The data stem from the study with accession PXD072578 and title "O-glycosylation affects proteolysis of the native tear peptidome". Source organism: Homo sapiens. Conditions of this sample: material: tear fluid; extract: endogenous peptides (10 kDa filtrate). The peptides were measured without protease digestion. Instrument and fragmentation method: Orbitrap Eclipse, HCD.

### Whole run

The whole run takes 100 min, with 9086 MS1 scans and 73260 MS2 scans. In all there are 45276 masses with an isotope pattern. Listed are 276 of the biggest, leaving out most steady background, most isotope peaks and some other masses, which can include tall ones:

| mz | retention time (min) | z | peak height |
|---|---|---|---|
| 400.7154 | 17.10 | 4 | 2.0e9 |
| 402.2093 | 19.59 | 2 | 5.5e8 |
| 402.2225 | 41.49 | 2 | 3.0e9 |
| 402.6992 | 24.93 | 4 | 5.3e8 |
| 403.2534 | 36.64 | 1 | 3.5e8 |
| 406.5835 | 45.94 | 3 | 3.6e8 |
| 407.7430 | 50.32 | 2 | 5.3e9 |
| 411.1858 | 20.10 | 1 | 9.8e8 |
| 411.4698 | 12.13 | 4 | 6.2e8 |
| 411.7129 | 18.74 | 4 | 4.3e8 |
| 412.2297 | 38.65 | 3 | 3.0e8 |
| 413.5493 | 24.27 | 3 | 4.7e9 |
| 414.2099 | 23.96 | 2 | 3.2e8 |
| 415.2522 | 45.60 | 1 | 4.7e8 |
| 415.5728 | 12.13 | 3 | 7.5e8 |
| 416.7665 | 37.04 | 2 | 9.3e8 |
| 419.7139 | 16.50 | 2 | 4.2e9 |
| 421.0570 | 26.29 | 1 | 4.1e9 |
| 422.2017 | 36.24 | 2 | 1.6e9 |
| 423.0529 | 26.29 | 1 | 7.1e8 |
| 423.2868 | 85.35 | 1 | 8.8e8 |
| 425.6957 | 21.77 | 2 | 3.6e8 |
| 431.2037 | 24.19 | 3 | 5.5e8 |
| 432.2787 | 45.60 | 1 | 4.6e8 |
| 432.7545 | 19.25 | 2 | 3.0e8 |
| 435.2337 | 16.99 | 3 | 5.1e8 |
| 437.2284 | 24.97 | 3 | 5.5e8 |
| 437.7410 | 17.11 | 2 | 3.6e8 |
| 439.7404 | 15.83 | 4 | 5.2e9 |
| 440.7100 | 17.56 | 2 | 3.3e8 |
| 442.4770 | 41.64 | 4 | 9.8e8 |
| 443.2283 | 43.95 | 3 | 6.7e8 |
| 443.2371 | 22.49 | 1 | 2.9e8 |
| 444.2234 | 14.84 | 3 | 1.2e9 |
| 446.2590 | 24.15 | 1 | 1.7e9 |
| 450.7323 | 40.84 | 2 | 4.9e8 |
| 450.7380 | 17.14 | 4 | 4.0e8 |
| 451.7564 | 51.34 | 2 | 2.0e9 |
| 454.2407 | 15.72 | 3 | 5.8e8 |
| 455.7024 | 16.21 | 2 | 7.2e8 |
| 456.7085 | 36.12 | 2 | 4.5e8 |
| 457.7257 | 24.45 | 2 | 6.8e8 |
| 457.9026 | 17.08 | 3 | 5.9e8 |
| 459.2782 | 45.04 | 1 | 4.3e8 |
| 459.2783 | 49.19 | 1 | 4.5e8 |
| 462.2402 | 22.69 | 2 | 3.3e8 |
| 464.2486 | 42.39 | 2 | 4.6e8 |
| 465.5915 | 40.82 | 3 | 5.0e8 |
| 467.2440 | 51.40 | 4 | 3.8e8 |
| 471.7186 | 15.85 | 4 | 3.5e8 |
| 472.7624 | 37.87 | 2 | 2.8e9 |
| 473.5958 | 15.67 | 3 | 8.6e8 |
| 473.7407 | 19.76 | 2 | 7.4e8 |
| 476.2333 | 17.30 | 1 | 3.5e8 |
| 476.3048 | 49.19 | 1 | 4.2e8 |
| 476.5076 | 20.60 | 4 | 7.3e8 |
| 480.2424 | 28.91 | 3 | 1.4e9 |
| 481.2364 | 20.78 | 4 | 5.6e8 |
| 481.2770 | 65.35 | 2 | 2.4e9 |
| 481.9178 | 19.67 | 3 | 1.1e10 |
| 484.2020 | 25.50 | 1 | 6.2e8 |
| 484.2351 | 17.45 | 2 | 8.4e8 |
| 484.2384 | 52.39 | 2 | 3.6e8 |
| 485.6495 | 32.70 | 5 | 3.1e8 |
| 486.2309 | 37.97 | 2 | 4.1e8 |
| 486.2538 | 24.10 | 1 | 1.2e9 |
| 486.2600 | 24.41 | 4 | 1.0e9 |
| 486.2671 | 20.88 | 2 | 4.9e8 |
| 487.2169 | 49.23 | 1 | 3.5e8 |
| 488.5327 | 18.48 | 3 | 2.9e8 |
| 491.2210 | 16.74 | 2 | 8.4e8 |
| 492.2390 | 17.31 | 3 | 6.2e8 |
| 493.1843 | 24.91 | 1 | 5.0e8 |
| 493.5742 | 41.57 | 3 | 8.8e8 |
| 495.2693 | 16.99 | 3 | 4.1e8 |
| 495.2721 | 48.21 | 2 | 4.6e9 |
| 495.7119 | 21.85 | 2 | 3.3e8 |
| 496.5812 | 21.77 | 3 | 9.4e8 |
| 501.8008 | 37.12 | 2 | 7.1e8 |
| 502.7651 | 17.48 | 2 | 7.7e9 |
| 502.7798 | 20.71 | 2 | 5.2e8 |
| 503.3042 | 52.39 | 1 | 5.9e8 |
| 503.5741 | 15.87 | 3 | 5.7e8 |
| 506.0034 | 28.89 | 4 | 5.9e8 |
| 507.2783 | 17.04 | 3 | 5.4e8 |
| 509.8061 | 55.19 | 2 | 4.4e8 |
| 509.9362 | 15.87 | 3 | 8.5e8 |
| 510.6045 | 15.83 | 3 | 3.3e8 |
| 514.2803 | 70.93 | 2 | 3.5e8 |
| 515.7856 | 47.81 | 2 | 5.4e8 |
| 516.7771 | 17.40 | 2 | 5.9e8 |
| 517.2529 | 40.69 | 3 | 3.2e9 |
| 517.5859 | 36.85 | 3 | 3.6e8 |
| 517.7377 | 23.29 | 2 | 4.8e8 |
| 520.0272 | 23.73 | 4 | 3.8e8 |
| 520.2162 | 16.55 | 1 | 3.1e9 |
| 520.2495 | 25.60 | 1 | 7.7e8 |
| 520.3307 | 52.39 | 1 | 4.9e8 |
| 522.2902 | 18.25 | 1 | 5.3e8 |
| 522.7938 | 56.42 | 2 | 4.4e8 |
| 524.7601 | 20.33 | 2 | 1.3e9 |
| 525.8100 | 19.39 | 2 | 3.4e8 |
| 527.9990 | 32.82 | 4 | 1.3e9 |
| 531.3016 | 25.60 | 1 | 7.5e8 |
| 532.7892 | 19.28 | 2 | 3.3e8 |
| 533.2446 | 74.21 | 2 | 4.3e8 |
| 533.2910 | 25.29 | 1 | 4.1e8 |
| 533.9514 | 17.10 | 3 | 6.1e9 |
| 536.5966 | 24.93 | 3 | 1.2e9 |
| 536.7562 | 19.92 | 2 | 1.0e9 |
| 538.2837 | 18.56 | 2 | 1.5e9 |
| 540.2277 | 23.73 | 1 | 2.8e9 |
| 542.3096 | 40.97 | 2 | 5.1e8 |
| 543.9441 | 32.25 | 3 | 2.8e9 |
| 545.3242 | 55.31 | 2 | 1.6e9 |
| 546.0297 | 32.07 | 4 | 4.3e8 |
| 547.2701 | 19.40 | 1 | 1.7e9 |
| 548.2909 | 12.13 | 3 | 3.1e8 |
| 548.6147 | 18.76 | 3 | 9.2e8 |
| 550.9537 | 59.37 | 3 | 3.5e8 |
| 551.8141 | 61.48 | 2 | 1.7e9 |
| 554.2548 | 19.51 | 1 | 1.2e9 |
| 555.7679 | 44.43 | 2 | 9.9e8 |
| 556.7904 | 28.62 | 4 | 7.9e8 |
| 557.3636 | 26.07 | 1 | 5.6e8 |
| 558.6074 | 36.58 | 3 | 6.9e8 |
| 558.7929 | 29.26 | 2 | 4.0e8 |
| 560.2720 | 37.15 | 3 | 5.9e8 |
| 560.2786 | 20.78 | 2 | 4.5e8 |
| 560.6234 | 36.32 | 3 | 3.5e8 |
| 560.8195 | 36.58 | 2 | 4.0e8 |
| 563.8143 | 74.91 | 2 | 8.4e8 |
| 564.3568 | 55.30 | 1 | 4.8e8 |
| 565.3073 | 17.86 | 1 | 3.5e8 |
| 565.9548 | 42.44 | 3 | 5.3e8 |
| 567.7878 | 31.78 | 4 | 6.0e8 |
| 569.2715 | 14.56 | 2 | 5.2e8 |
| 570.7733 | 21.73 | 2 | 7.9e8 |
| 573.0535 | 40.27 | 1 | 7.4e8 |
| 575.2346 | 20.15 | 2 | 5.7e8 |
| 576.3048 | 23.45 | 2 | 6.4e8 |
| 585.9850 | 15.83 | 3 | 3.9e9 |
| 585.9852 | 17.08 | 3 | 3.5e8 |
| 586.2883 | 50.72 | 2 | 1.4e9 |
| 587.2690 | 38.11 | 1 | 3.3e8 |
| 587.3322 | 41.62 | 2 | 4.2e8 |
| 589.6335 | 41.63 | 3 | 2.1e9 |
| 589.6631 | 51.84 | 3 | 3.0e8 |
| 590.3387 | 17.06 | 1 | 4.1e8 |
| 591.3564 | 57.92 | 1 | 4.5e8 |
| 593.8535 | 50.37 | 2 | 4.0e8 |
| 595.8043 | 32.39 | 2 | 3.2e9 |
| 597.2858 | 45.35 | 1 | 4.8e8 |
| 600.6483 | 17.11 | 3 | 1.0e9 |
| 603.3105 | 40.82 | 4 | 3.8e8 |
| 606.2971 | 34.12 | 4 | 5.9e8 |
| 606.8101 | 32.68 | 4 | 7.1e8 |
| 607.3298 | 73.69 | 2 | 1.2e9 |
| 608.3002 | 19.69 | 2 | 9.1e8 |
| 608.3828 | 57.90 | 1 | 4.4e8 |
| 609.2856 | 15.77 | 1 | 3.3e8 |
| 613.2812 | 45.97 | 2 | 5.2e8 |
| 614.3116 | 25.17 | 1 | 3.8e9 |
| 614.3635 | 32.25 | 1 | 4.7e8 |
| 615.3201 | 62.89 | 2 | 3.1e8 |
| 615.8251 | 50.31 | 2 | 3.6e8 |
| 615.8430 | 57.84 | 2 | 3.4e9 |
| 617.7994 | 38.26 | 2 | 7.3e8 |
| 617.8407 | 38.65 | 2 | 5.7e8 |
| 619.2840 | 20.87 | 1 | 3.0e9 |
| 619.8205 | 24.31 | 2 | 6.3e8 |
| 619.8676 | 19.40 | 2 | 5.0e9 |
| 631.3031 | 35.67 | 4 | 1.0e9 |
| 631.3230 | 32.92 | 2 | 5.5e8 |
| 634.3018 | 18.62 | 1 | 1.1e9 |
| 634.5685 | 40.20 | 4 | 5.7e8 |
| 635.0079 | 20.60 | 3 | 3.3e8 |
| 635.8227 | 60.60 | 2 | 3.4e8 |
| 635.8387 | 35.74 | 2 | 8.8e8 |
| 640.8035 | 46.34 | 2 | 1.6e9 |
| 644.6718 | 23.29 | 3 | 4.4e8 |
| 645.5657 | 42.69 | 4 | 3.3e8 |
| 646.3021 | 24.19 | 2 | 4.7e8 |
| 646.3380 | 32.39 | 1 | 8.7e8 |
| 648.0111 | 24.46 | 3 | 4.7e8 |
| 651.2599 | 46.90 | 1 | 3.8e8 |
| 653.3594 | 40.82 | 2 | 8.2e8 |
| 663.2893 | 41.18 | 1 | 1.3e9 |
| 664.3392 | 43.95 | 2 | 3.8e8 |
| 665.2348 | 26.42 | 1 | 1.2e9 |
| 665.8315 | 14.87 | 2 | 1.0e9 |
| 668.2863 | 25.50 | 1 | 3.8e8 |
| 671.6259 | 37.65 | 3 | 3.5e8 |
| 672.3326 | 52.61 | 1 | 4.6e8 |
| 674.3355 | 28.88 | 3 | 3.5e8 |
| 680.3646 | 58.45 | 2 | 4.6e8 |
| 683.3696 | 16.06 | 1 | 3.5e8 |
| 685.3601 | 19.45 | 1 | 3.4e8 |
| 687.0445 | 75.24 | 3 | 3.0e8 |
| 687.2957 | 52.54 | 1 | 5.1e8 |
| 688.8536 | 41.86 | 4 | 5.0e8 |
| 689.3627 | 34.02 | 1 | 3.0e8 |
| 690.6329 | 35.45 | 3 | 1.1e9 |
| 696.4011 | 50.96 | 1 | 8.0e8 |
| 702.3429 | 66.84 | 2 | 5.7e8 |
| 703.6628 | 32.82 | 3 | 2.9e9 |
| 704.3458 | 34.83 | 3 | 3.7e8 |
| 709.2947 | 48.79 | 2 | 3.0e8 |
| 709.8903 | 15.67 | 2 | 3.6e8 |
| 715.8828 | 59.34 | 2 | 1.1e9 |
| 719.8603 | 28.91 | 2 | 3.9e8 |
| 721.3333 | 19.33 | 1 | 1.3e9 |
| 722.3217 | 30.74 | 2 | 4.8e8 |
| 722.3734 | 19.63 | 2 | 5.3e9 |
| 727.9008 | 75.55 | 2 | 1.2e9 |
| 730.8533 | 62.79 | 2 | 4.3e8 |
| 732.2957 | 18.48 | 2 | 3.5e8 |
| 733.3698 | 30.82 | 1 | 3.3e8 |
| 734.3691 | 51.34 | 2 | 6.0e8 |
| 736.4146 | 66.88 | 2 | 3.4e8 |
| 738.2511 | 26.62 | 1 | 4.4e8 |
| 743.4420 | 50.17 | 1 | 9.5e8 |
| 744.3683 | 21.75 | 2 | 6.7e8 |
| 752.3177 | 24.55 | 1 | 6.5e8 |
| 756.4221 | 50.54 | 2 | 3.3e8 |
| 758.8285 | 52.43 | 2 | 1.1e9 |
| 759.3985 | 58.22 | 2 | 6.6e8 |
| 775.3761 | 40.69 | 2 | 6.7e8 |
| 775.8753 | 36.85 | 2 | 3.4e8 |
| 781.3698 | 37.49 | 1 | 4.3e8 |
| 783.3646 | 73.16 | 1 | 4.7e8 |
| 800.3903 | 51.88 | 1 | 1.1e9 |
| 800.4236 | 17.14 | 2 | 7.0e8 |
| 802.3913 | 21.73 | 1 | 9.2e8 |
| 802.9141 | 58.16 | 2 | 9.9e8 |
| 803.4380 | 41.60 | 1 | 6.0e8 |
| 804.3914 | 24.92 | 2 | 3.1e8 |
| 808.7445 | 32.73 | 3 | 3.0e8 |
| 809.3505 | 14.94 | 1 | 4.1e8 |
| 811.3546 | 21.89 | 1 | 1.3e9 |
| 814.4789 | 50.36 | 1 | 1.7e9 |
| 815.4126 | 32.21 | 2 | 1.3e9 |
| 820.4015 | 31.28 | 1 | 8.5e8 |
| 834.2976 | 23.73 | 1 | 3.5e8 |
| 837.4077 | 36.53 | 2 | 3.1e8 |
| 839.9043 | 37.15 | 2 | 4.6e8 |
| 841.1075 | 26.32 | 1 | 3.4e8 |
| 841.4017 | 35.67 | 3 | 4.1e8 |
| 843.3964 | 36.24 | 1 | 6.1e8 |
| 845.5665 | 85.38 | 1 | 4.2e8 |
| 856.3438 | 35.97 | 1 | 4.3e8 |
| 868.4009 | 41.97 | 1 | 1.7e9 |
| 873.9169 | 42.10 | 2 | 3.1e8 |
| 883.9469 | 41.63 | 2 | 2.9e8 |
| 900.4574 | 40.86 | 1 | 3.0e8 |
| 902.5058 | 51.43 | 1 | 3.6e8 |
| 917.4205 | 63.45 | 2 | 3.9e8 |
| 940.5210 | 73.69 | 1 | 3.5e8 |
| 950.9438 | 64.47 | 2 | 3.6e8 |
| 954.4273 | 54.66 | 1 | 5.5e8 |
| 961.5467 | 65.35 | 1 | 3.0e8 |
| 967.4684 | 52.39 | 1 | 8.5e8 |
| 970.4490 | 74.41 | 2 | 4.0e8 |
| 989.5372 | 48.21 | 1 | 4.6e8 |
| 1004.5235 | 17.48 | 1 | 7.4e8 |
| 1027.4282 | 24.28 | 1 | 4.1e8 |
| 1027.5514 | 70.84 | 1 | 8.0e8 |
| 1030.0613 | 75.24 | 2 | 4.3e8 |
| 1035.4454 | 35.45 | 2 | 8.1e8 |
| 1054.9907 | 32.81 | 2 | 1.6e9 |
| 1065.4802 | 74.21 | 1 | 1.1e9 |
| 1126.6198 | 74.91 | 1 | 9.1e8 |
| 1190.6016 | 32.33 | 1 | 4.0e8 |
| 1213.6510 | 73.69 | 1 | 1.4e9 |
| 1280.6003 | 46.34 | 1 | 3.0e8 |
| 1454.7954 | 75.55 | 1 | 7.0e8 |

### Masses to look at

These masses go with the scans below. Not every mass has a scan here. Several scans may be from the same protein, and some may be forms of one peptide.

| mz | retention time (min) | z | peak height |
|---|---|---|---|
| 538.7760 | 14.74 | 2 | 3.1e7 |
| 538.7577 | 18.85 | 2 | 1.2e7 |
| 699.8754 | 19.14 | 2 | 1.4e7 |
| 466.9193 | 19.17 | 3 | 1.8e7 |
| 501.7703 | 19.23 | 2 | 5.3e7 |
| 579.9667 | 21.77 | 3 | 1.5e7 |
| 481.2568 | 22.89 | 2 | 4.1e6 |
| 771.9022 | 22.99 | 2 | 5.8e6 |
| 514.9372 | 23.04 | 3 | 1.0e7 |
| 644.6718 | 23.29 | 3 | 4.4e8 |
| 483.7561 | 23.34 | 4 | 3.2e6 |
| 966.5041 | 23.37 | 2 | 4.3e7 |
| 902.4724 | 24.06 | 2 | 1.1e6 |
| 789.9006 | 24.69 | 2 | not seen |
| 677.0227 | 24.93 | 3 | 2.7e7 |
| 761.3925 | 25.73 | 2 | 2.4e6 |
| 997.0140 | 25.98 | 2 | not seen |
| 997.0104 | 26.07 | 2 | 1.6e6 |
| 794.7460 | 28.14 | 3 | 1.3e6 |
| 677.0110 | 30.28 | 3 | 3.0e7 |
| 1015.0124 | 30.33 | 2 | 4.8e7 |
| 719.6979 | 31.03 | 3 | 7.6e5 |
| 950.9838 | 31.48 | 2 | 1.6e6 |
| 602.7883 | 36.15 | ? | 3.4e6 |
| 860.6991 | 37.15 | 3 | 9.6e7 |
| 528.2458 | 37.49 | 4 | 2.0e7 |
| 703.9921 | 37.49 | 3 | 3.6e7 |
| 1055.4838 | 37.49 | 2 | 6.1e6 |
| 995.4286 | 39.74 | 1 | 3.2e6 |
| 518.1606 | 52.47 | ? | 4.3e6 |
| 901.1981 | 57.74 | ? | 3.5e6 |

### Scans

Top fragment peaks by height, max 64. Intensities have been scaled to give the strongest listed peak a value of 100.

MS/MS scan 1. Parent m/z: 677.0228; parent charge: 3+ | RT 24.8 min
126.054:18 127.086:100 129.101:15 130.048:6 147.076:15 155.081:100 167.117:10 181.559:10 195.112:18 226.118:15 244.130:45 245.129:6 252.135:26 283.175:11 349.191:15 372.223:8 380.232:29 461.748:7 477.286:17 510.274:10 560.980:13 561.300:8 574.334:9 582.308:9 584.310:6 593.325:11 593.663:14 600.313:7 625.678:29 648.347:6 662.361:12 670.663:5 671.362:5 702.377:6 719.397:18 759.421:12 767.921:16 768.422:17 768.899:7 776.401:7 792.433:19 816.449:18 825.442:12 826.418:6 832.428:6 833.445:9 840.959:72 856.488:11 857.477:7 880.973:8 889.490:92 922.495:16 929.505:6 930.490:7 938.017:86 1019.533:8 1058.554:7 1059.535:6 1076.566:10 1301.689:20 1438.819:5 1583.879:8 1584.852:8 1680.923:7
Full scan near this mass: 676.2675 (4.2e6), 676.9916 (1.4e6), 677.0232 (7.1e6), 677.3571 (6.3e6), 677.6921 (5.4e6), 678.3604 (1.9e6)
What it could be:
#1 GPPPPPGKPQGPPPQGGNKPQ | high, 99%
Protein: Basic salivary proline-rich protein 2 (PRB2, P02812) (or a close relative)
Explained peaks:
147.076	y1
244.130	y2
372.223	y3
461.748	y9^2+
1019.533	y10
510.274	y10^2+
1076.566	y11
792.433	y16^2+
840.959	y17^2+
155.081	b2
252.135	b3
349.191	b4
600.313	b7
1301.689	b14
130.048	y1-NH3
226.118	y2-H2O
1059.535	y11-NH3
832.428	y17-NH3^2+
880.973	y18-NH3^2+
582.308	b7-H2O
127.086	a2
671.362	p-NH3^3+
167.117	internal-PP-CO
195.112	internal-PP
380.232	internal-PPGK
477.286	internal-PPPGK
574.334	internal-PPPPGK

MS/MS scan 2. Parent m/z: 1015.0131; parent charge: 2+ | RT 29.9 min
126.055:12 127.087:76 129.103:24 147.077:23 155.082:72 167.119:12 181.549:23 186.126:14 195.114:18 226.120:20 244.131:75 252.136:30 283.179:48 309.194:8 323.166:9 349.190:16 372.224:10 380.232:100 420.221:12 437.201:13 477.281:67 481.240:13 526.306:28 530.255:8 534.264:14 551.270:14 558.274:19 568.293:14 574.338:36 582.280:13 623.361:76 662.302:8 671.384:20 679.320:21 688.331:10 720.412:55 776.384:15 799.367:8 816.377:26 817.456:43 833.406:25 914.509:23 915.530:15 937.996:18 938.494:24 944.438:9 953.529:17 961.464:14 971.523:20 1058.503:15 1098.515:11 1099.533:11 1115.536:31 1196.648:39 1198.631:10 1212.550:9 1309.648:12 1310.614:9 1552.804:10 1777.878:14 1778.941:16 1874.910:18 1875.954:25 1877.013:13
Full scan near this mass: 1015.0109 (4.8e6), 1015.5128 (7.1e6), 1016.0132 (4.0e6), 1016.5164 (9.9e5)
What it could be:
#1 GPPPQGGNQPQGPPPPPGKPQ | high, 99%
Protein: Basic salivary proline-rich protein 2 (PRB2, P02812) (or a close relative)
Explained peaks:
147.077	y1
244.131	y2
372.224	y3
526.306	y5
623.361	y6
720.412	y7
817.456	y8
914.509	y9
971.523	y10
1196.648	y12
1552.804	y16
1777.878	y18
937.996	y19^2+
155.082	b2
252.136	b3
349.190	b4
534.264	b6
833.406	b9
1058.503	b11
1115.536	b12
1309.648	b14
226.120	y2-H2O
816.377	b9-NH3
1098.515	b12-NH3
127.087	a2
167.119	internal-PP-CO
186.126	internal-GK
195.114	internal-PP
283.179	internal-PGK
380.232	internal-PPGK
574.338	internal-PPPPGK
938.494	y19^2+ 13C

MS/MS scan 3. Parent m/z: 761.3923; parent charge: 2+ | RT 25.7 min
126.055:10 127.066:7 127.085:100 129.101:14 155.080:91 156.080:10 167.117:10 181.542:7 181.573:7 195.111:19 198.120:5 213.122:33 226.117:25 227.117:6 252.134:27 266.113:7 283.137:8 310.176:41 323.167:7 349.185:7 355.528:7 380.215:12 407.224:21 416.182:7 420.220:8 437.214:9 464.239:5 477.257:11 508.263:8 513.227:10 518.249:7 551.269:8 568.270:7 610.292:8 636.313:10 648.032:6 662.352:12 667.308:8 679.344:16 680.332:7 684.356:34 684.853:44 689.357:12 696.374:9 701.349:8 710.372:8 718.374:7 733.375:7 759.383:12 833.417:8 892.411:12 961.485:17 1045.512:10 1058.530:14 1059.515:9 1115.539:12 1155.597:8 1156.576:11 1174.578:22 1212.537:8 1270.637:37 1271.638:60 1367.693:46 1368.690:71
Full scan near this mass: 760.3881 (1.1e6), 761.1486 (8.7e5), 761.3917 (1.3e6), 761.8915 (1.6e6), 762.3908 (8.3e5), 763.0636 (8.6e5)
What it could be:
#1 GPPPQGGNKPQGPPPP | high, 99%
Protein: Basic salivary proline-rich protein 2 (PRB2, P02812) (or a close relative)
Explained peaks:
213.122	y2
310.176	y3
407.224	y4
464.239	y5
689.357	y7
1270.637	y13
1367.693	y14
684.356	y14^2+
155.080	b2
252.134	b3
349.185	b4
833.417	b9
1058.530	b11
1115.539	b12
195.111	y2-H2O
1156.576	y12-NH3
127.085	a2
198.120	internal-PQ-CO
226.117	internal-PQ
283.137	internal-PQG
323.167	internal-PPQ
420.220	internal-PPPQ
684.853	y14^2+ 13C
1368.690	y14 13C

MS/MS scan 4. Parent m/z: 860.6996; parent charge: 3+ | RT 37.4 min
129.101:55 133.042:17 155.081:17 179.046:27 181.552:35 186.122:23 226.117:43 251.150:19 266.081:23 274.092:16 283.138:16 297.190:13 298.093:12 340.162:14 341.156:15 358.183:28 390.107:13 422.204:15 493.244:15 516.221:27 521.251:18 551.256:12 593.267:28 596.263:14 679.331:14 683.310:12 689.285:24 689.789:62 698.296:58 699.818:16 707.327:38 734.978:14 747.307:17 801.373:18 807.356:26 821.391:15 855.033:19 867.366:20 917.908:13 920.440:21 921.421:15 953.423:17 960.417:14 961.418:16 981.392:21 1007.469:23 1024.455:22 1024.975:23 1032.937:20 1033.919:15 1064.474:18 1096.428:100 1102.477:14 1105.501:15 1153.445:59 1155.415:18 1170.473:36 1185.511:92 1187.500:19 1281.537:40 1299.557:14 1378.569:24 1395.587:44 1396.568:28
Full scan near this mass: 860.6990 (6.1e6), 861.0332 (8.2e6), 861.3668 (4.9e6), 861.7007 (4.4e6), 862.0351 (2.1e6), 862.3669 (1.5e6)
What it could be:
#1 C[Carbamidomethyl]HAGGRERTC[Carbamidomethyl]NPVYEKYC[Carbamidomethyl]ADH | low, 40%
Protein: Neurogenic locus notch homolog protein 3 (NOTCH3, Q9UM47), if the peptide is right
Explained peaks:
1281.537	y10
1395.587	y11
698.296	y11^2+
807.356	y20^3+
298.093	b2
1185.511	b10
1299.557	b11
1396.568	b12
689.285	y11-H2O^2+
1007.469	b9-H2O
1378.569	b12-H2O
689.789	b12-H2O^2+
133.042	a1
855.033	p-NH3^3+

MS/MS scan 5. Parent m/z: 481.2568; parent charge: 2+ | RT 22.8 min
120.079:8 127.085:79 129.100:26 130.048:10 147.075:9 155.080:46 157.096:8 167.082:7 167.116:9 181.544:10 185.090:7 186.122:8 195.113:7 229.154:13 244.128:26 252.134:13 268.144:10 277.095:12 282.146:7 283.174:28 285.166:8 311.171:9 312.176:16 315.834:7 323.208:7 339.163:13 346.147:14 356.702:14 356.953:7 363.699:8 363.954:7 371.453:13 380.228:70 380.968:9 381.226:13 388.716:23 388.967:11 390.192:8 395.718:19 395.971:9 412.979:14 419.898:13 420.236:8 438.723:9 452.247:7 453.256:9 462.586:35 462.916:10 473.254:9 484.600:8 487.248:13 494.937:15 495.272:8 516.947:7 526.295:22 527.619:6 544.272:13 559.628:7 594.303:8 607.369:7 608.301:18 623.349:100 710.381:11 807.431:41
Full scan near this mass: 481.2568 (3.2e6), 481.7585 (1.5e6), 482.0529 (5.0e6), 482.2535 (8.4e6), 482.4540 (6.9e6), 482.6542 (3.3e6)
What it could be:
#1 GPPSPPGKPQ | fairly high, 95%
Protein: Basic salivary proline-rich protein 2 (PRB2, P02812)
Explained peaks:
147.075	y1
244.128	y2
526.295	y5
623.349	y6
312.176	y6^2+
710.381	y7
807.431	y8
155.080	b2
252.134	b3
339.163	b4
130.048	y1-NH3
127.085	a2
311.171	a4
283.174	internal-PGK
380.228	internal-PPGK

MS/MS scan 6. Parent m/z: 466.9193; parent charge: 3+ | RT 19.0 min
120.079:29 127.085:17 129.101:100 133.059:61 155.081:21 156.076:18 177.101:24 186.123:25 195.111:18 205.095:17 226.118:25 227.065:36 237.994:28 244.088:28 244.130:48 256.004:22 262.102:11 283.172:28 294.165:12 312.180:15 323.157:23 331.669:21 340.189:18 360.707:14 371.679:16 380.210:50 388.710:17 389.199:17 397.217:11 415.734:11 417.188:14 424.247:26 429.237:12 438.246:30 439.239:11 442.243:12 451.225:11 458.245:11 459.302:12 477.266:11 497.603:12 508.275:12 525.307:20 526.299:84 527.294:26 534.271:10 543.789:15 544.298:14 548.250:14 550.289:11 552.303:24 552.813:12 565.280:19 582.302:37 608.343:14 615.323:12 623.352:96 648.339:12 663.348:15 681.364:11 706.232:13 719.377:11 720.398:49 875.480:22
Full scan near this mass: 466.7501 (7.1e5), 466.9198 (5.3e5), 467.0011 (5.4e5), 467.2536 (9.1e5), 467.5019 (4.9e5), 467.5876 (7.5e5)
What it could be:
#1 GNKPQGPPPPGKPQ | high, 99%
Protein: Basic salivary proline-rich protein 2 (PRB2, P02812) (or a close relative)
Explained peaks:
244.130	y2
526.299	y5
623.352	y6
312.180	y6^2+
720.398	y7
360.707	y7^2+
397.217	b4
582.302	b6
388.710	b8^2+
226.118	y2-H2O
429.237	y9-NH3^2+
565.280	b6-NH3
331.669	b7-NH3^2+

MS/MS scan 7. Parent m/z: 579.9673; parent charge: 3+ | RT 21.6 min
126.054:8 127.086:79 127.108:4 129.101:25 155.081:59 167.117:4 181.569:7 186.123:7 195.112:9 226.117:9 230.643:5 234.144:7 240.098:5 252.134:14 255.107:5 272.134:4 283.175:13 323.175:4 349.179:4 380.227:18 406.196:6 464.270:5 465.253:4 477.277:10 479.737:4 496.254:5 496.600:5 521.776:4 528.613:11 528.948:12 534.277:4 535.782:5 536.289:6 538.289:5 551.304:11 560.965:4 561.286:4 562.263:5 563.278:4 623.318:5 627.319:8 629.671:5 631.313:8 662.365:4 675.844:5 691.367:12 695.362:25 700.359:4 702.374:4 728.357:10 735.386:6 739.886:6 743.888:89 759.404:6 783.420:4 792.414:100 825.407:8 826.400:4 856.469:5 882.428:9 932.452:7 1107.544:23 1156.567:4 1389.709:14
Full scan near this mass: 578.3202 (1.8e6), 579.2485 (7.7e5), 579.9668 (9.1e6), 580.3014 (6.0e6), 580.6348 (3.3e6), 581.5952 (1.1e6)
What it could be:
#1 GPPPPGKPQGPPPQGDKS | high, 99%
Protein: Basic salivary proline-rich protein 2 (PRB2, P02812) (or a close relative)
Explained peaks:
234.144	y2
406.196	y4
631.313	y6
728.357	y7
825.407	y8
882.428	y9
1107.544	y11
743.888	y15^2+
792.414	y16^2+
528.613	y16^3+
560.965	y17^3+
155.081	b2
252.134	b3
856.469	b9
1389.709	b15
695.362	b15^2+
735.386	y15-NH3^2+
783.420	y16-H2O^2+
127.086	a2
167.117	internal-PP-CO
186.123	internal-GK
195.112	internal-PP
226.117	internal-PQ
283.175	internal-PGK
380.227	internal-PPGK
623.318	internal-PPQGDK
528.948	y16^3+ 13C

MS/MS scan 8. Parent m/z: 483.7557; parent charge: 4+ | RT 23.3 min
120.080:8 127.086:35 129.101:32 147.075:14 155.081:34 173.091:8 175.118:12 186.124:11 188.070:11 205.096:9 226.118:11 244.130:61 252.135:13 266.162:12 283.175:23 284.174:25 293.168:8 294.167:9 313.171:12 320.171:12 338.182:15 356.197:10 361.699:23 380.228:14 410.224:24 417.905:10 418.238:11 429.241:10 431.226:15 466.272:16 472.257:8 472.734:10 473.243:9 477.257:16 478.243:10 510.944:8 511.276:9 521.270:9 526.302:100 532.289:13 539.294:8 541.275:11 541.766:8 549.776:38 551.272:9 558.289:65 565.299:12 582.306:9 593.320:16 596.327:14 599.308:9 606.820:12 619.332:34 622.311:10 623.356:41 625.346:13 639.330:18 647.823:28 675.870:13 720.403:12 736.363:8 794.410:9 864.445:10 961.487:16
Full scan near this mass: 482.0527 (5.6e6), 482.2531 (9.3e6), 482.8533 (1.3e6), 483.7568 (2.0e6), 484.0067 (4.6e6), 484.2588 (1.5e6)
Compared with scan 3, the neutral mass is about 410.22 Da heavier. Recurring here: scan 3's b2 and b3. Moved by the same mass: that scan's y2 to 623.356 (y6 here), y3 to 720.403 (y7 here).
What it could be:
#1 GPPPQGGNKPQGPPPPGKPQ | fairly high, 90%
Protein: Basic salivary proline-rich protein 2 (PRB2, P02812) (or a close relative)
Explained peaks:
147.075	y1
244.130	y2
429.241	y4
526.302	y5
623.356	y6
720.403	y7
593.320	y18^3+
155.081	b2
252.135	b3
558.289	b12^2+
606.820	b13^2+
226.118	y2-H2O
549.776	b12-NH3^2+
127.086	a2
186.124	internal-GK
283.175	internal-PGK
380.228	internal-PPGK

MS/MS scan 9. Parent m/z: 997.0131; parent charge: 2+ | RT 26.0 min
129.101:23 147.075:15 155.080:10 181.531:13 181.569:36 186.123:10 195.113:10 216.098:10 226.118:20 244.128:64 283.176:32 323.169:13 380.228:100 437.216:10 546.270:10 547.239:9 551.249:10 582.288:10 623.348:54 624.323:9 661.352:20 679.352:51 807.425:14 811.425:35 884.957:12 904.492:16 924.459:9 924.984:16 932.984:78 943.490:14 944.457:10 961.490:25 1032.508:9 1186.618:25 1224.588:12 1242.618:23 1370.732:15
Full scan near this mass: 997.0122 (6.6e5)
Against scan 5, the neutral mass is about 1031.51 Da heavier. The peaks in common include scan 5's y1, y2 and y6.
What it could be:
#1 GAPPQGGNKPQGPPSPPGKPQ | high, 99%
Protein: Basic salivary proline-rich protein 2 (PRB2, P02812)
Explained peaks:
147.075	y1
244.128	y2
623.348	y6
904.492	y9
932.984	y19^2+
226.118	b3
323.169	b4
1032.508	b11
943.490	y10-H2O
924.459	y19-NH3^2+
283.176	internal-PGK
380.228	internal-PPGK
437.216	internal-PPQGG

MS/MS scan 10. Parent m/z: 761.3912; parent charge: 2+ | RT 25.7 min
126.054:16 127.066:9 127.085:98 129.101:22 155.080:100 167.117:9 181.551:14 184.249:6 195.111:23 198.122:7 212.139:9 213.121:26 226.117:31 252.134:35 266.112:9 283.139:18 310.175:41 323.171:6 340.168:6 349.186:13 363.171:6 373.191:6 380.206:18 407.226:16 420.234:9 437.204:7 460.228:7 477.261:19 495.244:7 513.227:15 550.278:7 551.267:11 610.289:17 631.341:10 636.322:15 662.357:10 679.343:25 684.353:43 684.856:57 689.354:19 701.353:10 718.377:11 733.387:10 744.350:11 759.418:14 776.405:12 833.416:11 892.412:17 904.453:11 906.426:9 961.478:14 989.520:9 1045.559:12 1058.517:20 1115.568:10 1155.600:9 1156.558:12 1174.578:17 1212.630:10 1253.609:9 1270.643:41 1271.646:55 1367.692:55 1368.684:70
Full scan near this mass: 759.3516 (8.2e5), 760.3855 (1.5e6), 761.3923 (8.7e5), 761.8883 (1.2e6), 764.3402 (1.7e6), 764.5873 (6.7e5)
The same precursor as scan 3 and at about the same time. Recurring here: that scan's b11, y2, y3, y4, y7, y13, y14 and y14^2+.
What it could be:
#1 GPPPQGGNKPQGPPPP | high, 99%
Protein: Basic salivary proline-rich protein 2 (PRB2, P02812) (or a close relative)
Explained peaks:
213.121	y2
310.175	y3
407.226	y4
689.354	y7
1045.559	y11
1270.643	y13
1367.692	y14
684.353	y14^2+
155.080	b2
252.134	b3
349.186	b4
833.416	b9
1058.517	b11
1115.568	b12
1212.630	b13
195.111	y2-H2O
1156.558	y12-NH3
1253.609	y13-NH3
127.085	a2
198.122	internal-PQ-CO
226.117	internal-PQ
283.139	internal-PQG
323.171	internal-PPQ
684.856	y14^2+ 13C
1271.646	y13 13C
1368.684	y14 13C

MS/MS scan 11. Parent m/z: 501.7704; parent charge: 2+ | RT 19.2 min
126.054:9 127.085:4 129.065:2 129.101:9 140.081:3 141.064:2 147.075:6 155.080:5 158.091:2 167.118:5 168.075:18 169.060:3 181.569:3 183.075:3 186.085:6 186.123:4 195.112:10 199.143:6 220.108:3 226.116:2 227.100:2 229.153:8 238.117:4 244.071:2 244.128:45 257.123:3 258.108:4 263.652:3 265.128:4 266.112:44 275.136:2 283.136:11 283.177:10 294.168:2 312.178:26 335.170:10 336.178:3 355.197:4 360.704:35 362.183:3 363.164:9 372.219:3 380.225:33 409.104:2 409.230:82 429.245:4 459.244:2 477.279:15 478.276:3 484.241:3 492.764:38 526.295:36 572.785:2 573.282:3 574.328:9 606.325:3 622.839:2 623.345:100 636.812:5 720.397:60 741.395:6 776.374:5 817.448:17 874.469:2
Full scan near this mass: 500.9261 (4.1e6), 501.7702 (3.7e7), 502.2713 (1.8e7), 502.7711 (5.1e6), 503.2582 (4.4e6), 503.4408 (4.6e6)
Compared with scan 6, the neutral mass is about 396.21 Da lighter. The peaks in common include scan 6's y2, y5, y6, y6^2+, y7 and y7^2+. Moved by the same mass: that scan's b6 to 186.085 (b2 here).
What it could be:
#1 QGPPPPGKPQ | high, 99%
Protein: Basic salivary proline-rich protein 2 (PRB2, P02812) (or a close relative)
Explained peaks:
147.075	y1
244.128	y2
372.219	y3
429.245	y4
526.295	y5
263.652	y5^2+
623.345	y6
312.178	y6^2+
720.397	y7
360.704	y7^2+
817.448	y8
409.230	y8^2+
874.469	y9
186.085	b2
283.136	b3
129.065	y1-H2O
226.116	y2-H2O
227.100	y2-NH3
355.197	y3-NH3
606.325	y6-NH3
168.075	b2-H2O
169.060	b2-NH3
265.128	b3-H2O
266.112	b3-NH3
362.183	b4-H2O
363.164	b4-NH3
741.395	b8-H2O
158.091	a2
492.764	p-H2O^2+
127.085	internal-GP-CO
155.080	internal-GP
167.118	internal-PP-CO
186.123	internal-GK
195.112	internal-PP
380.225	internal-PPGK
477.279	internal-PPPGK
574.328	internal-PPPPGK

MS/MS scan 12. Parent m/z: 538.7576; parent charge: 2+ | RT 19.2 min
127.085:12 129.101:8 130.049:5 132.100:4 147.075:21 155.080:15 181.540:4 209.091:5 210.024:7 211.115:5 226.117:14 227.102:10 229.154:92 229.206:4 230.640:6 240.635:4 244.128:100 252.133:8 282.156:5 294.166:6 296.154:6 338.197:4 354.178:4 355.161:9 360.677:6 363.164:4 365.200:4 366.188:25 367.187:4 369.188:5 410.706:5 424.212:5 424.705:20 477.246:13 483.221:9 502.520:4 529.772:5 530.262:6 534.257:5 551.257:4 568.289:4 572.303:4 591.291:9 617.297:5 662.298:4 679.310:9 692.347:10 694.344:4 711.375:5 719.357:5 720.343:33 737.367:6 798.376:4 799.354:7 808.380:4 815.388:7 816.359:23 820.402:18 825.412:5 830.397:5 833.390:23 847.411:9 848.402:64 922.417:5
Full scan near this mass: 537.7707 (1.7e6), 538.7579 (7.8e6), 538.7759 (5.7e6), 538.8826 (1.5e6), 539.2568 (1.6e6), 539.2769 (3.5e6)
Against scan 2, this peptide measures about 952.51 Da lighter. The peaks in common include that scan's b2, b3, b6, b9, y1 and y2.
What it could be:
#1 GPPPQGGNQPQ | high, 99%
Protein: Basic salivary proline-rich protein 2 (PRB2, P02812) (or a close relative)
Explained peaks:
147.075	y1
244.128	y2
155.080	b2
252.133	b3
477.246	b5
534.257	b6
591.291	b7
833.390	b9
130.049	y1-NH3
226.117	y2-H2O
227.102	y2-NH3
354.178	y3-H2O
355.161	y3-NH3
815.388	b9-H2O
816.359	b9-NH3
127.085	a2
551.257	internal-PPQGGN

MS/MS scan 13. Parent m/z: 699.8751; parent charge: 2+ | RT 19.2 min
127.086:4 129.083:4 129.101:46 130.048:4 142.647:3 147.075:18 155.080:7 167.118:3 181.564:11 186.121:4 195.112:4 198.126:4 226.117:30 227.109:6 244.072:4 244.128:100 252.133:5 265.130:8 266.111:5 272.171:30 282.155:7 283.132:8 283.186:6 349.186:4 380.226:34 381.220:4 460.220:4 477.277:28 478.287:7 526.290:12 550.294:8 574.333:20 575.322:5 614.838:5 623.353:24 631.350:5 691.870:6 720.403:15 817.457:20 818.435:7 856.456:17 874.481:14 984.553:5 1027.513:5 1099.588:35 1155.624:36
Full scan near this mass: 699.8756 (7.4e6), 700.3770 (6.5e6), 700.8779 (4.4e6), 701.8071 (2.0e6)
The same neutral mass as scan 6, at another charge and at about the same time. Shared peaks include that scan's y2, y5, y6 and y7.
What it could be:
#1 GNKPQGPPPPGKPQ | high, 99%
Protein: Basic salivary proline-rich protein 2 (PRB2, P02812) (or a close relative)
Explained peaks:
147.075	y1
244.128	y2
526.290	y5
623.353	y6
720.403	y7
817.457	y8
874.481	y9
1099.588	y11
550.294	y11^2+
1027.513	b11
1155.624	b12
130.048	y1-NH3
226.117	y2-H2O
282.155	b3-H2O
272.171	a3
127.086	internal-GP-CO
155.080	internal-GP
167.118	internal-PP-CO
195.112	internal-PP
252.133	internal-GPP
349.186	internal-GPPP
380.226	internal-PPGK
574.333	internal-PPPPGK

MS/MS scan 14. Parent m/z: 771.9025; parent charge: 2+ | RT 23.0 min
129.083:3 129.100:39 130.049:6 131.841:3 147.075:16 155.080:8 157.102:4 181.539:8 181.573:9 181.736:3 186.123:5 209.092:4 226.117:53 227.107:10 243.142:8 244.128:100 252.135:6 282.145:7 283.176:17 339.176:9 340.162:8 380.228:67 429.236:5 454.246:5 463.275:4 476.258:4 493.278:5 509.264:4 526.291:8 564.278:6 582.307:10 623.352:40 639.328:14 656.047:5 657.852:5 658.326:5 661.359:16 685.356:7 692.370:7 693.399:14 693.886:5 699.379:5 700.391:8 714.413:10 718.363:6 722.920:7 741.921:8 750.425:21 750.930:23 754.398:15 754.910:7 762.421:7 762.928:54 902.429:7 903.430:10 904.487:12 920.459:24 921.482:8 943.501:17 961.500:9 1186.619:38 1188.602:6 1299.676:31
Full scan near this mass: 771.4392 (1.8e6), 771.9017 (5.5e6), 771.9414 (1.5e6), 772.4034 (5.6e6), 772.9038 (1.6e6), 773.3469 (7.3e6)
Relative to scan 9, this peptide measures about 450.22 Da lighter. The peaks in common include scan 9's y1, y2, y6 and y9.
What it could be:
#1 GGNKPQGPPSPPGKPQ | high, 99%
Protein: Basic salivary proline-rich protein 2 (PRB2, P02812)
Explained peaks:
147.075	y1
244.128	y2
526.291	y5
623.352	y6
904.487	y9
961.500	y10
1186.619	y12
657.852	y13^2+
454.246	b5
582.307	b6
639.328	b7
920.459	b10
509.264	b11^2+
1299.676	b14
130.049	y1-NH3
226.117	y2-H2O
692.370	y7-H2O
943.501	y10-H2O
339.176	b4-H2O
340.162	b4-NH3
564.278	b6-H2O
718.363	b8-H2O
903.430	b10-NH3
155.080	internal-GP
186.123	internal-GK
252.135	internal-GPP
282.145	internal-PPS
283.176	internal-PGK
380.228	internal-PPGK

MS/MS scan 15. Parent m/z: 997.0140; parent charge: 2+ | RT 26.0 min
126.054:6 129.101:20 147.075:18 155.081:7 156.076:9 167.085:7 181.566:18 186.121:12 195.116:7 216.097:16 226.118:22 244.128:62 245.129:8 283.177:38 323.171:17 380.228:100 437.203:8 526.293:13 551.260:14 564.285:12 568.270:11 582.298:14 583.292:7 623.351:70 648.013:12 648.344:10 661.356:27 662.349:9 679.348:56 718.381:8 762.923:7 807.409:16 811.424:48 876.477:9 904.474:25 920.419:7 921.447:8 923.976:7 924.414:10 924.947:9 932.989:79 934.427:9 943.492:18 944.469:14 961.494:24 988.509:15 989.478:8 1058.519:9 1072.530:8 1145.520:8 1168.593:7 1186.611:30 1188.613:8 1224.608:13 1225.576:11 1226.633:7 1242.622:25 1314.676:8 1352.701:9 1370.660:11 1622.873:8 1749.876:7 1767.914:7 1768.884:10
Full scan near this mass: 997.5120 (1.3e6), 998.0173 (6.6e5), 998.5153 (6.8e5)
The same precursor as scan 9 and at about the same time. The peaks in common include that scan's b3, b4, y1, y2, y6 and y19^2+.
What it could be:
#1 GAPPQGGNKPQGPPSPPGKPQ | high, 99%
Protein: Basic salivary proline-rich protein 2 (PRB2, P02812)
Explained peaks:
147.075	y1
244.128	y2
526.293	y5
623.351	y6
961.494	y10
1767.914	y18
932.989	y19^2+
226.118	b3
323.171	b4
807.409	b9
904.474	b10
1186.611	b13
1370.660	b15
1749.876	b19
923.976	b20^2+
943.492	y10-H2O
944.469	y10-NH3
1072.530	b12-NH3
1168.593	b13-H2O
988.509	p-NH3^2+
155.081	internal-GP
283.177	internal-PGK
380.228	internal-PPGK
582.298	internal-PQGGNK

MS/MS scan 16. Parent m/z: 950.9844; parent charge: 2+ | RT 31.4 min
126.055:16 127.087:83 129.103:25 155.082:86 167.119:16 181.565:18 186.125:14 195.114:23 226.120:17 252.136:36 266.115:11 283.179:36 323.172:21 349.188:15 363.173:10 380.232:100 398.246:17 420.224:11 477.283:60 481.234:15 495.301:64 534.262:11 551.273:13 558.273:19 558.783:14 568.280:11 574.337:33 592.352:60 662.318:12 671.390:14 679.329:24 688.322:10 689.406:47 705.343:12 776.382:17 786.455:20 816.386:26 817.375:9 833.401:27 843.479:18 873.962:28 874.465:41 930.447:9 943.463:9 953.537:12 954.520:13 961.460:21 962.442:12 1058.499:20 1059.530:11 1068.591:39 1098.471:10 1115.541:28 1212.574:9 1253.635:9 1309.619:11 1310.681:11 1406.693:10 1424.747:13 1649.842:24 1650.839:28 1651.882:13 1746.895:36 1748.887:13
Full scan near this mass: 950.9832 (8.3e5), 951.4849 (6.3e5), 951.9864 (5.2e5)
Relative to scan 2, the neutral mass is about 128.06 Da lighter. Shared peaks include that scan's b2, b3, b4, b6, b9, b11 and b12. Shifted by that mass: that scan's y5 to 398.246 (y4 here), y6 to 495.301 (y5 here), y7 to 592.352 (y6 here), y8 to 689.406 (y7 here), y9 to 786.455 (y8 here).
What it could be:
#1 GPPPQGGNQPQGPPPPPGKP | high, 98%
Protein: Basic salivary proline-rich protein 2 (PRB2, P02812) (or a close relative)
Explained peaks:
398.246	y4
495.301	y5
592.352	y6
689.406	y7
786.455	y8
843.479	y9
1068.591	y11
1310.681	y13
1424.747	y15
1649.842	y17
1746.895	y18
873.962	y18^2+
155.082	b2
252.136	b3
349.188	b4
534.262	b6
705.343	b8
833.401	b9
930.447	b10
1058.499	b11
1115.541	b12
1212.574	b13
1309.619	b14
1406.693	b15
283.179	y3-H2O
380.232	y4-H2O
954.520	y10-NH3
688.322	b8-NH3
127.087	a2
167.119	internal-PP-CO
186.125	internal-GK
195.114	internal-PP
226.120	internal-PQ
323.172	internal-PPQ
420.224	internal-PPPQ
477.283	internal-PPPGK
574.337	internal-PPPPGK
874.465	y18^2+ 13C
1650.839	y17 13C

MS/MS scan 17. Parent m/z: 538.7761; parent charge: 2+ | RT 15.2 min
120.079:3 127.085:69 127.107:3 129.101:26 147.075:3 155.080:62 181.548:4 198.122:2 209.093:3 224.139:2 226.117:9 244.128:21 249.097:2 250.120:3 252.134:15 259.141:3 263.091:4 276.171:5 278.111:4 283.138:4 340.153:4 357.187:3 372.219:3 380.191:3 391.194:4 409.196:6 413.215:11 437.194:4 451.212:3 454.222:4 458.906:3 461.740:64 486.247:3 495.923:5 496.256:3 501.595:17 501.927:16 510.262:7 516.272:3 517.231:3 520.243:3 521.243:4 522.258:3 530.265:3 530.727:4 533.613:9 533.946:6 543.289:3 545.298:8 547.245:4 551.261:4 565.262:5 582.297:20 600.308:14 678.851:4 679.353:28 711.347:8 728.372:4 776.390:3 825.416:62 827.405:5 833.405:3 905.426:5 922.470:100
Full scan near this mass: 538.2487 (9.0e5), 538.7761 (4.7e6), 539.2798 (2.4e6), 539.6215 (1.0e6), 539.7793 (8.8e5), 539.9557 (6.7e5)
Against scan 10, this peptide measures about 445.23 Da lighter. The peaks in common include scan 10's b2 and b3. Shifted by that mass, divided by the ion's charge: scan 10's y7 to 244.128 (y2 here), y13 to 825.416 (y8 here), y14 to 922.470 (y9 here), y14^2+ to 461.740 (y9^2+ here).
What it could be:
#1 GPPPQGGNKPQ | high, 99%
Protein: Basic salivary proline-rich protein 2 (PRB2, P02812) (or a close relative)
Explained peaks:
147.075	y1
244.128	y2
372.219	y3
543.289	y5
600.308	y6
728.372	y7
825.416	y8
413.215	y8^2+
922.470	y9
461.740	y9^2+
510.262	y10^2+
155.080	b2
252.134	b3
226.117	y2-H2O
711.347	y7-NH3
517.231	b6-NH3
127.085	a2
224.139	a3
530.265	p-NH3^2+
283.138	internal-PQG
357.187	internal-GGNK
380.191	internal-PPQG
582.297	internal-PQGGNK

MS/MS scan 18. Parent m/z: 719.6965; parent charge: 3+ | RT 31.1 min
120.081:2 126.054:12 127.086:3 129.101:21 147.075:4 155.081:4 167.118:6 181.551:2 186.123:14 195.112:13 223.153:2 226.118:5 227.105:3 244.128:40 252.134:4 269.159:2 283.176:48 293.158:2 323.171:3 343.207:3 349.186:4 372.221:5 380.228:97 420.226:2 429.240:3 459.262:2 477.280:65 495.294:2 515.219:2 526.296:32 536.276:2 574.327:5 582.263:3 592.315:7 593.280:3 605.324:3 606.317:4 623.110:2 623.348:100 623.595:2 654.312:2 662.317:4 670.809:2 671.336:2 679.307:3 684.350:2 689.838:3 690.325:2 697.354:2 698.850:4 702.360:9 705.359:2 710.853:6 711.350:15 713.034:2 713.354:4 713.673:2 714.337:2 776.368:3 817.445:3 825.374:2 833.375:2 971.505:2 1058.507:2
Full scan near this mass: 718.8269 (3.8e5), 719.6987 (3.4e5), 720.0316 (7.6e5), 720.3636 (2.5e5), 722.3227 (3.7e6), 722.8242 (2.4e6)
Against scan 2, the neutral mass is about 128.06 Da heavier. Shared peaks include scan 2's y1, y2, y3, y5, y6, y8 and y10. Moved by the same mass: that scan's b6 to 662.317 (b7 here).
What it could be:
#1 QGPPPQGGNQPQGPPPPPGKPQ | fairly high, 90%
Protein: Basic salivary proline-rich protein 2 (PRB2, P02812) (or a close relative)
Explained peaks:
147.075	y1
244.128	y2
372.221	y3
429.240	y4
526.296	y5
623.348	y6
817.445	y8
971.505	y10
662.317	b7
833.375	b9
1058.507	b11
226.118	y2-H2O
227.105	y2-NH3
606.317	y6-NH3
711.350	y14-NH3^2+
252.134	internal-GPP
283.176	internal-PGK
323.171	internal-PPQ
349.186	internal-GPPP
380.228	internal-PPGK
477.280	internal-PPPGK
574.327	internal-PPPPGK
582.263	internal-PQGGNQ

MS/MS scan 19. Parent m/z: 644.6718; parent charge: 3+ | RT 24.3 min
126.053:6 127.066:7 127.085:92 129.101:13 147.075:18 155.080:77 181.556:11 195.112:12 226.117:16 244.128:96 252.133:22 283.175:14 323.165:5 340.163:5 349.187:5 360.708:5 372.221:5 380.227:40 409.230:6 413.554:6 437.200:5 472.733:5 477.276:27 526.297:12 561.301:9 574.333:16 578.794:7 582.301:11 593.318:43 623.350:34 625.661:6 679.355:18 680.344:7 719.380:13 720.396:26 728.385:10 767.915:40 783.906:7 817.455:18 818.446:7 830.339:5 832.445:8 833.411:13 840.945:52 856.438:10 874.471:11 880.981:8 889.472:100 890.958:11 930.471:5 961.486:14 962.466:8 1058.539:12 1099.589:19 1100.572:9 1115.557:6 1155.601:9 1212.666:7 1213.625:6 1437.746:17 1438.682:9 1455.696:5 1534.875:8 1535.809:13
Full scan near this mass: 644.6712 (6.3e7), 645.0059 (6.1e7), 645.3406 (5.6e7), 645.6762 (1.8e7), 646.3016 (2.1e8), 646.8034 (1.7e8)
The same neutral mass as scan 8, at another charge. Shared peaks include scan 8's b2, b3, y1, y2, y5, y6, y7 and y18^3+.
What it could be:
#1 GPPPQGGNKPQGPPPPGKPQ | high, 98%
Protein: Basic salivary proline-rich protein 2 (PRB2, P02812) (or a close relative)
Explained peaks:
147.075	y1
244.128	y2
372.221	y3
526.297	y5
623.350	y6
720.396	y7
360.708	y7^2+
817.455	y8
409.230	y8^2+
874.471	y9
1099.589	y11
728.385	y15^2+
840.945	y17^2+
889.472	y18^2+
593.318	y18^3+
625.661	y19^3+
155.080	b2
252.133	b3
349.187	b4
833.411	b9
930.471	b10
1058.539	b11
1115.557	b12
226.117	y2-H2O
783.906	y16-NH3^2+
832.445	y17-NH3^2+
127.085	a2
195.112	internal-PP
283.175	internal-PGK
380.227	internal-PPGK
574.333	internal-PPPPGK
582.301	internal-PQGGNK

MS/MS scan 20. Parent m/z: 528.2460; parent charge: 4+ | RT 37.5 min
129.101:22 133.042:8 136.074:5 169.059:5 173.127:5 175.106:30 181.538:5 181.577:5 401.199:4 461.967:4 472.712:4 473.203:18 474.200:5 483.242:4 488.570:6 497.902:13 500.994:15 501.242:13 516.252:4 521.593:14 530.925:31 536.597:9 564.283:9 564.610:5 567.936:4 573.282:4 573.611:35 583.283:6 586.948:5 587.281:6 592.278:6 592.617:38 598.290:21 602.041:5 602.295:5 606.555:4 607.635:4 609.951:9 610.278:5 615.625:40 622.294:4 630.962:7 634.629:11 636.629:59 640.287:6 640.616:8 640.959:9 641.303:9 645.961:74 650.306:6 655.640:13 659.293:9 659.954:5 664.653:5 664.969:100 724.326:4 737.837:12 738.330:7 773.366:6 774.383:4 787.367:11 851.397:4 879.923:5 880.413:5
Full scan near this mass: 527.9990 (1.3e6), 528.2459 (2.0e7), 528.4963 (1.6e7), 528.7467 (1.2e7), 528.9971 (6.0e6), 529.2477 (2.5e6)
What it could be:
#1 IQHTC[Carbamidomethyl]FQDESAKQQVYQ | fairly high, 90%
Protein: Plakophilin-1 (PKP1, Q13835)
Explained peaks:
598.290	y10^2+
640.287	b5
787.367	b6
659.293	b11^2+
851.397	b14^2+
567.936	b14^3+
622.294	b5-H2O
136.074	imm Y

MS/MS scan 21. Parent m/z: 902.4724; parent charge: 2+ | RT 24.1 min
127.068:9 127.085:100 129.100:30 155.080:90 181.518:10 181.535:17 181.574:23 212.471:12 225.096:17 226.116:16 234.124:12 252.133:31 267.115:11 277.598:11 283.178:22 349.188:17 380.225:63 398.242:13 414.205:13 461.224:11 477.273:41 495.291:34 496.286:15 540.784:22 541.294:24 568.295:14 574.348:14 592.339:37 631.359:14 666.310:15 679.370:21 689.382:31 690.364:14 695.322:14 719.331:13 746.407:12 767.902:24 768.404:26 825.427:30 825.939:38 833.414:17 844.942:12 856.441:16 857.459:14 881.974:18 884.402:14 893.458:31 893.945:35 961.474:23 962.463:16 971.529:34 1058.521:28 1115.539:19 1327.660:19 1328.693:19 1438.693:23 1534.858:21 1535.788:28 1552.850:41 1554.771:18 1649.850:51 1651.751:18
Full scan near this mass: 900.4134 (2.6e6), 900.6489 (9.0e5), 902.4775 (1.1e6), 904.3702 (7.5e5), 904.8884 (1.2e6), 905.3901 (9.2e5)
Relative to scan 19, this peptide measures about 128.06 Da lighter. Recurring here: scan 19's b2, b3, b4, b9, b11 and b12. Shifted by that mass: that scan's y5 to 398.242 (y4 here), y6 to 495.291 (y5 here), y7 to 592.339 (y6 here), y8 to 689.382 (y7 here), y9 to 746.407 (y8 here).
What it could be:
#1 GPPPQGGNKPQGPPPPGKP | high, 99%
Protein: Basic salivary proline-rich protein 2 (PRB2, P02812) (or a close relative)
Explained peaks:
398.242	y4
495.291	y5
592.339	y6
689.382	y7
746.407	y8
971.529	y10
1552.850	y16
1649.850	y17
825.427	y17^2+
155.080	b2
252.133	b3
349.188	b4
833.414	b9
1058.521	b11
1115.539	b12
844.942	b18^2+
380.225	y4-H2O
857.459	y9-NH3
1535.788	y16-NH3
768.404	y16-NH3^2+
234.124	b3-H2O
127.085	a2
893.458	p-H2O^2+
893.945	p-NH3^2+
226.116	internal-PQ
477.273	internal-PPPGK

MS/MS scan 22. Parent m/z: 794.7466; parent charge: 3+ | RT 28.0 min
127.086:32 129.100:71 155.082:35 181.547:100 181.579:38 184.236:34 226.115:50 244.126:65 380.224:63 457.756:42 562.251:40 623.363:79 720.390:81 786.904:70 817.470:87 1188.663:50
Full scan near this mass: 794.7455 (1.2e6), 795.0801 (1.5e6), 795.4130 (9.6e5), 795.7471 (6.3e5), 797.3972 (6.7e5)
Against scan 2, this peptide measures about 353.21 Da heavier. Shared peaks include that scan's y2, y6 and y8.
What it could be:
#1 KPQGPPPQGGNQPQGPPPPPGKPQ | low, 60%
Protein: Basic salivary proline-rich protein 2 (PRB2, P02812) (or a close relative), if the peptide is right
Explained peaks:
244.126	y2
623.363	y6
720.390	y7
817.470	y8
457.756	y9^2+
380.224	internal-PPGK

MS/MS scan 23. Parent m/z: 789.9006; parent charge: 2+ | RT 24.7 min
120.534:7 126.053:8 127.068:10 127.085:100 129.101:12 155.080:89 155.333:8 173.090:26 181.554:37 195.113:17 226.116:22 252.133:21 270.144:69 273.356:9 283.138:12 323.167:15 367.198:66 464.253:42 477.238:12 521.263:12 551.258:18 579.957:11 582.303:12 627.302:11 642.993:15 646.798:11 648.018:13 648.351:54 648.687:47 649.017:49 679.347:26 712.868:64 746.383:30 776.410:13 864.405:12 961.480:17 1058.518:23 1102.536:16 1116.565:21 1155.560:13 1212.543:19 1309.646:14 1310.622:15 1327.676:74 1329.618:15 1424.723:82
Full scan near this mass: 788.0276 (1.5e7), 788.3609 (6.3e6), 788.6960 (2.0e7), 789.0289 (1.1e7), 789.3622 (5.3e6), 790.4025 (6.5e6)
Compared with scan 3, the neutral mass is about 57.02 Da heavier. The peaks in common include that scan's b2, b3 and b11. Moved by the same mass: that scan's y2 to 270.144 (y3 here), y3 to 367.198 (y4 here), y4 to 464.253 (y5 here), y5 to 521.263 (y6 here), y7 to 746.383 (y8 here).
What it could be:
#1 GPPPQGGNKPQGPPPPG | high, 99%
Protein: Basic salivary proline-rich protein 2 (PRB2, P02812) (or a close relative)
Explained peaks:
173.090	y2
270.144	y3
367.198	y4
464.253	y5
521.263	y6
746.383	y8
1327.676	y14
1424.723	y15
712.868	y15^2+
155.080	b2
252.133	b3
477.238	b5
1058.518	b11
1309.646	b14
1310.622	y14-NH3
127.085	a2
195.113	internal-PP
226.116	internal-PQ
283.138	internal-PQG
323.167	internal-PPQ
551.258	internal-PPQGGN

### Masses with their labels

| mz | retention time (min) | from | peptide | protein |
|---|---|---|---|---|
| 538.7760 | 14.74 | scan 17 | GPPPQGGNKPQ | PRB2 (or a close relative) |
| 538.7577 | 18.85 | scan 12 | GPPPQGGNQPQ | PRB2 (or a close relative) |
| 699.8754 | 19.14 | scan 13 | GNKPQGPPPPGKPQ | PRB2 (or a close relative) |
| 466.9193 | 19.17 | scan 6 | GNKPQGPPPPGKPQ | PRB2 (or a close relative) |
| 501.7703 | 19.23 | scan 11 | QGPPPPGKPQ | PRB2 (or a close relative) |
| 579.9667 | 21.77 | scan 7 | GPPPPGKPQGPPPQGDKS | PRB2 (or a close relative) |
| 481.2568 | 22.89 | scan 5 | GPPSPPGKPQ | PRB2 |
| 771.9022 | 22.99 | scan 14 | GGNKPQGPPSPPGKPQ | PRB2 |
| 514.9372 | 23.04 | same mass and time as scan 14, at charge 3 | GGNKPQGPPSPPGKPQ | PRB2 |
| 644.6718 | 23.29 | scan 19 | GPPPQGGNKPQGPPPPGKPQ | PRB2 (or a close relative) |
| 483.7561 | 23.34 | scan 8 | GPPPQGGNKPQGPPPPGKPQ | PRB2 (or a close relative) |
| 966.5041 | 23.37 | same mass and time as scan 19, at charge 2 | GPPPQGGNKPQGPPPPGKPQ | PRB2 (or a close relative) |
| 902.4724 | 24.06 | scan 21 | GPPPQGGNKPQGPPPPGKP | PRB2 (or a close relative) |
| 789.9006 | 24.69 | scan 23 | GPPPQGGNKPQGPPPPG | PRB2 (or a close relative) |
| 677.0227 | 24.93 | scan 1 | GPPPPPGKPQGPPPQGGNKPQ | PRB2 (or a close relative) |
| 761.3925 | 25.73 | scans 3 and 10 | GPPPQGGNKPQGPPPP | PRB2 (or a close relative) |
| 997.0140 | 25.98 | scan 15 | GAPPQGGNKPQGPPSPPGKPQ | PRB2 |
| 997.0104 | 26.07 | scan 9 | GAPPQGGNKPQGPPSPPGKPQ | PRB2 |
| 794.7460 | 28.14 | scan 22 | KPQGPPPQGGNQPQGPPPPPGKPQ (uncertain) | PRB2 (or a close relative), if the peptide is right |
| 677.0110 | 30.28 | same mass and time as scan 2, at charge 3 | GPPPQGGNQPQGPPPPPGKPQ | PRB2 (or a close relative) |
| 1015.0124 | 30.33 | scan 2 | GPPPQGGNQPQGPPPPPGKPQ | PRB2 (or a close relative) |
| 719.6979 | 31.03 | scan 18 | QGPPPQGGNQPQGPPPPPGKPQ | PRB2 (or a close relative) |
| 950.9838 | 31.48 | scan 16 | GPPPQGGNQPQGPPPPPGKP | PRB2 (or a close relative) |
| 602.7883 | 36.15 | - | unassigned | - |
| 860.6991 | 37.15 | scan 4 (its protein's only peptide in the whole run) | C[Carbamidomethyl]HAGGRERTC[Carbamidomethyl]NPVYEKYC[Carbamidomethyl]ADH (only a guess) | NOTCH3, if the peptide is right (rests on one peptide) |
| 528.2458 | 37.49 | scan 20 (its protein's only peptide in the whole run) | IQHTC[Carbamidomethyl]FQDESAKQQVYQ | PKP1 (rests on one peptide) |
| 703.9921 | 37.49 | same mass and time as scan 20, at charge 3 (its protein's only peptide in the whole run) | IQHTC[Carbamidomethyl]FQDESAKQQVYQ | PKP1 (rests on one peptide) |
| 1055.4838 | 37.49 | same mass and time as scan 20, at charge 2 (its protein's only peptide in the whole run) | IQHTC[Carbamidomethyl]FQDESAKQQVYQ | PKP1 (rests on one peptide) |
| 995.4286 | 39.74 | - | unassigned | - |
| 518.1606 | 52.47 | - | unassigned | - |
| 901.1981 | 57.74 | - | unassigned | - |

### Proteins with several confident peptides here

- Scans 1, 2, 3, 5, 6, 7, 8, 9, 10, 11, 12, 13, 14, 15, 16, 17, 18, 19, 21 and 23: 16 peptides of Basic salivary proline-rich protein 2 (PRB2, P02812). These scans cover residues 38-108 of its 416 residues. 13 of the peptides could also come from a close relative. Scan 22 may belong here too.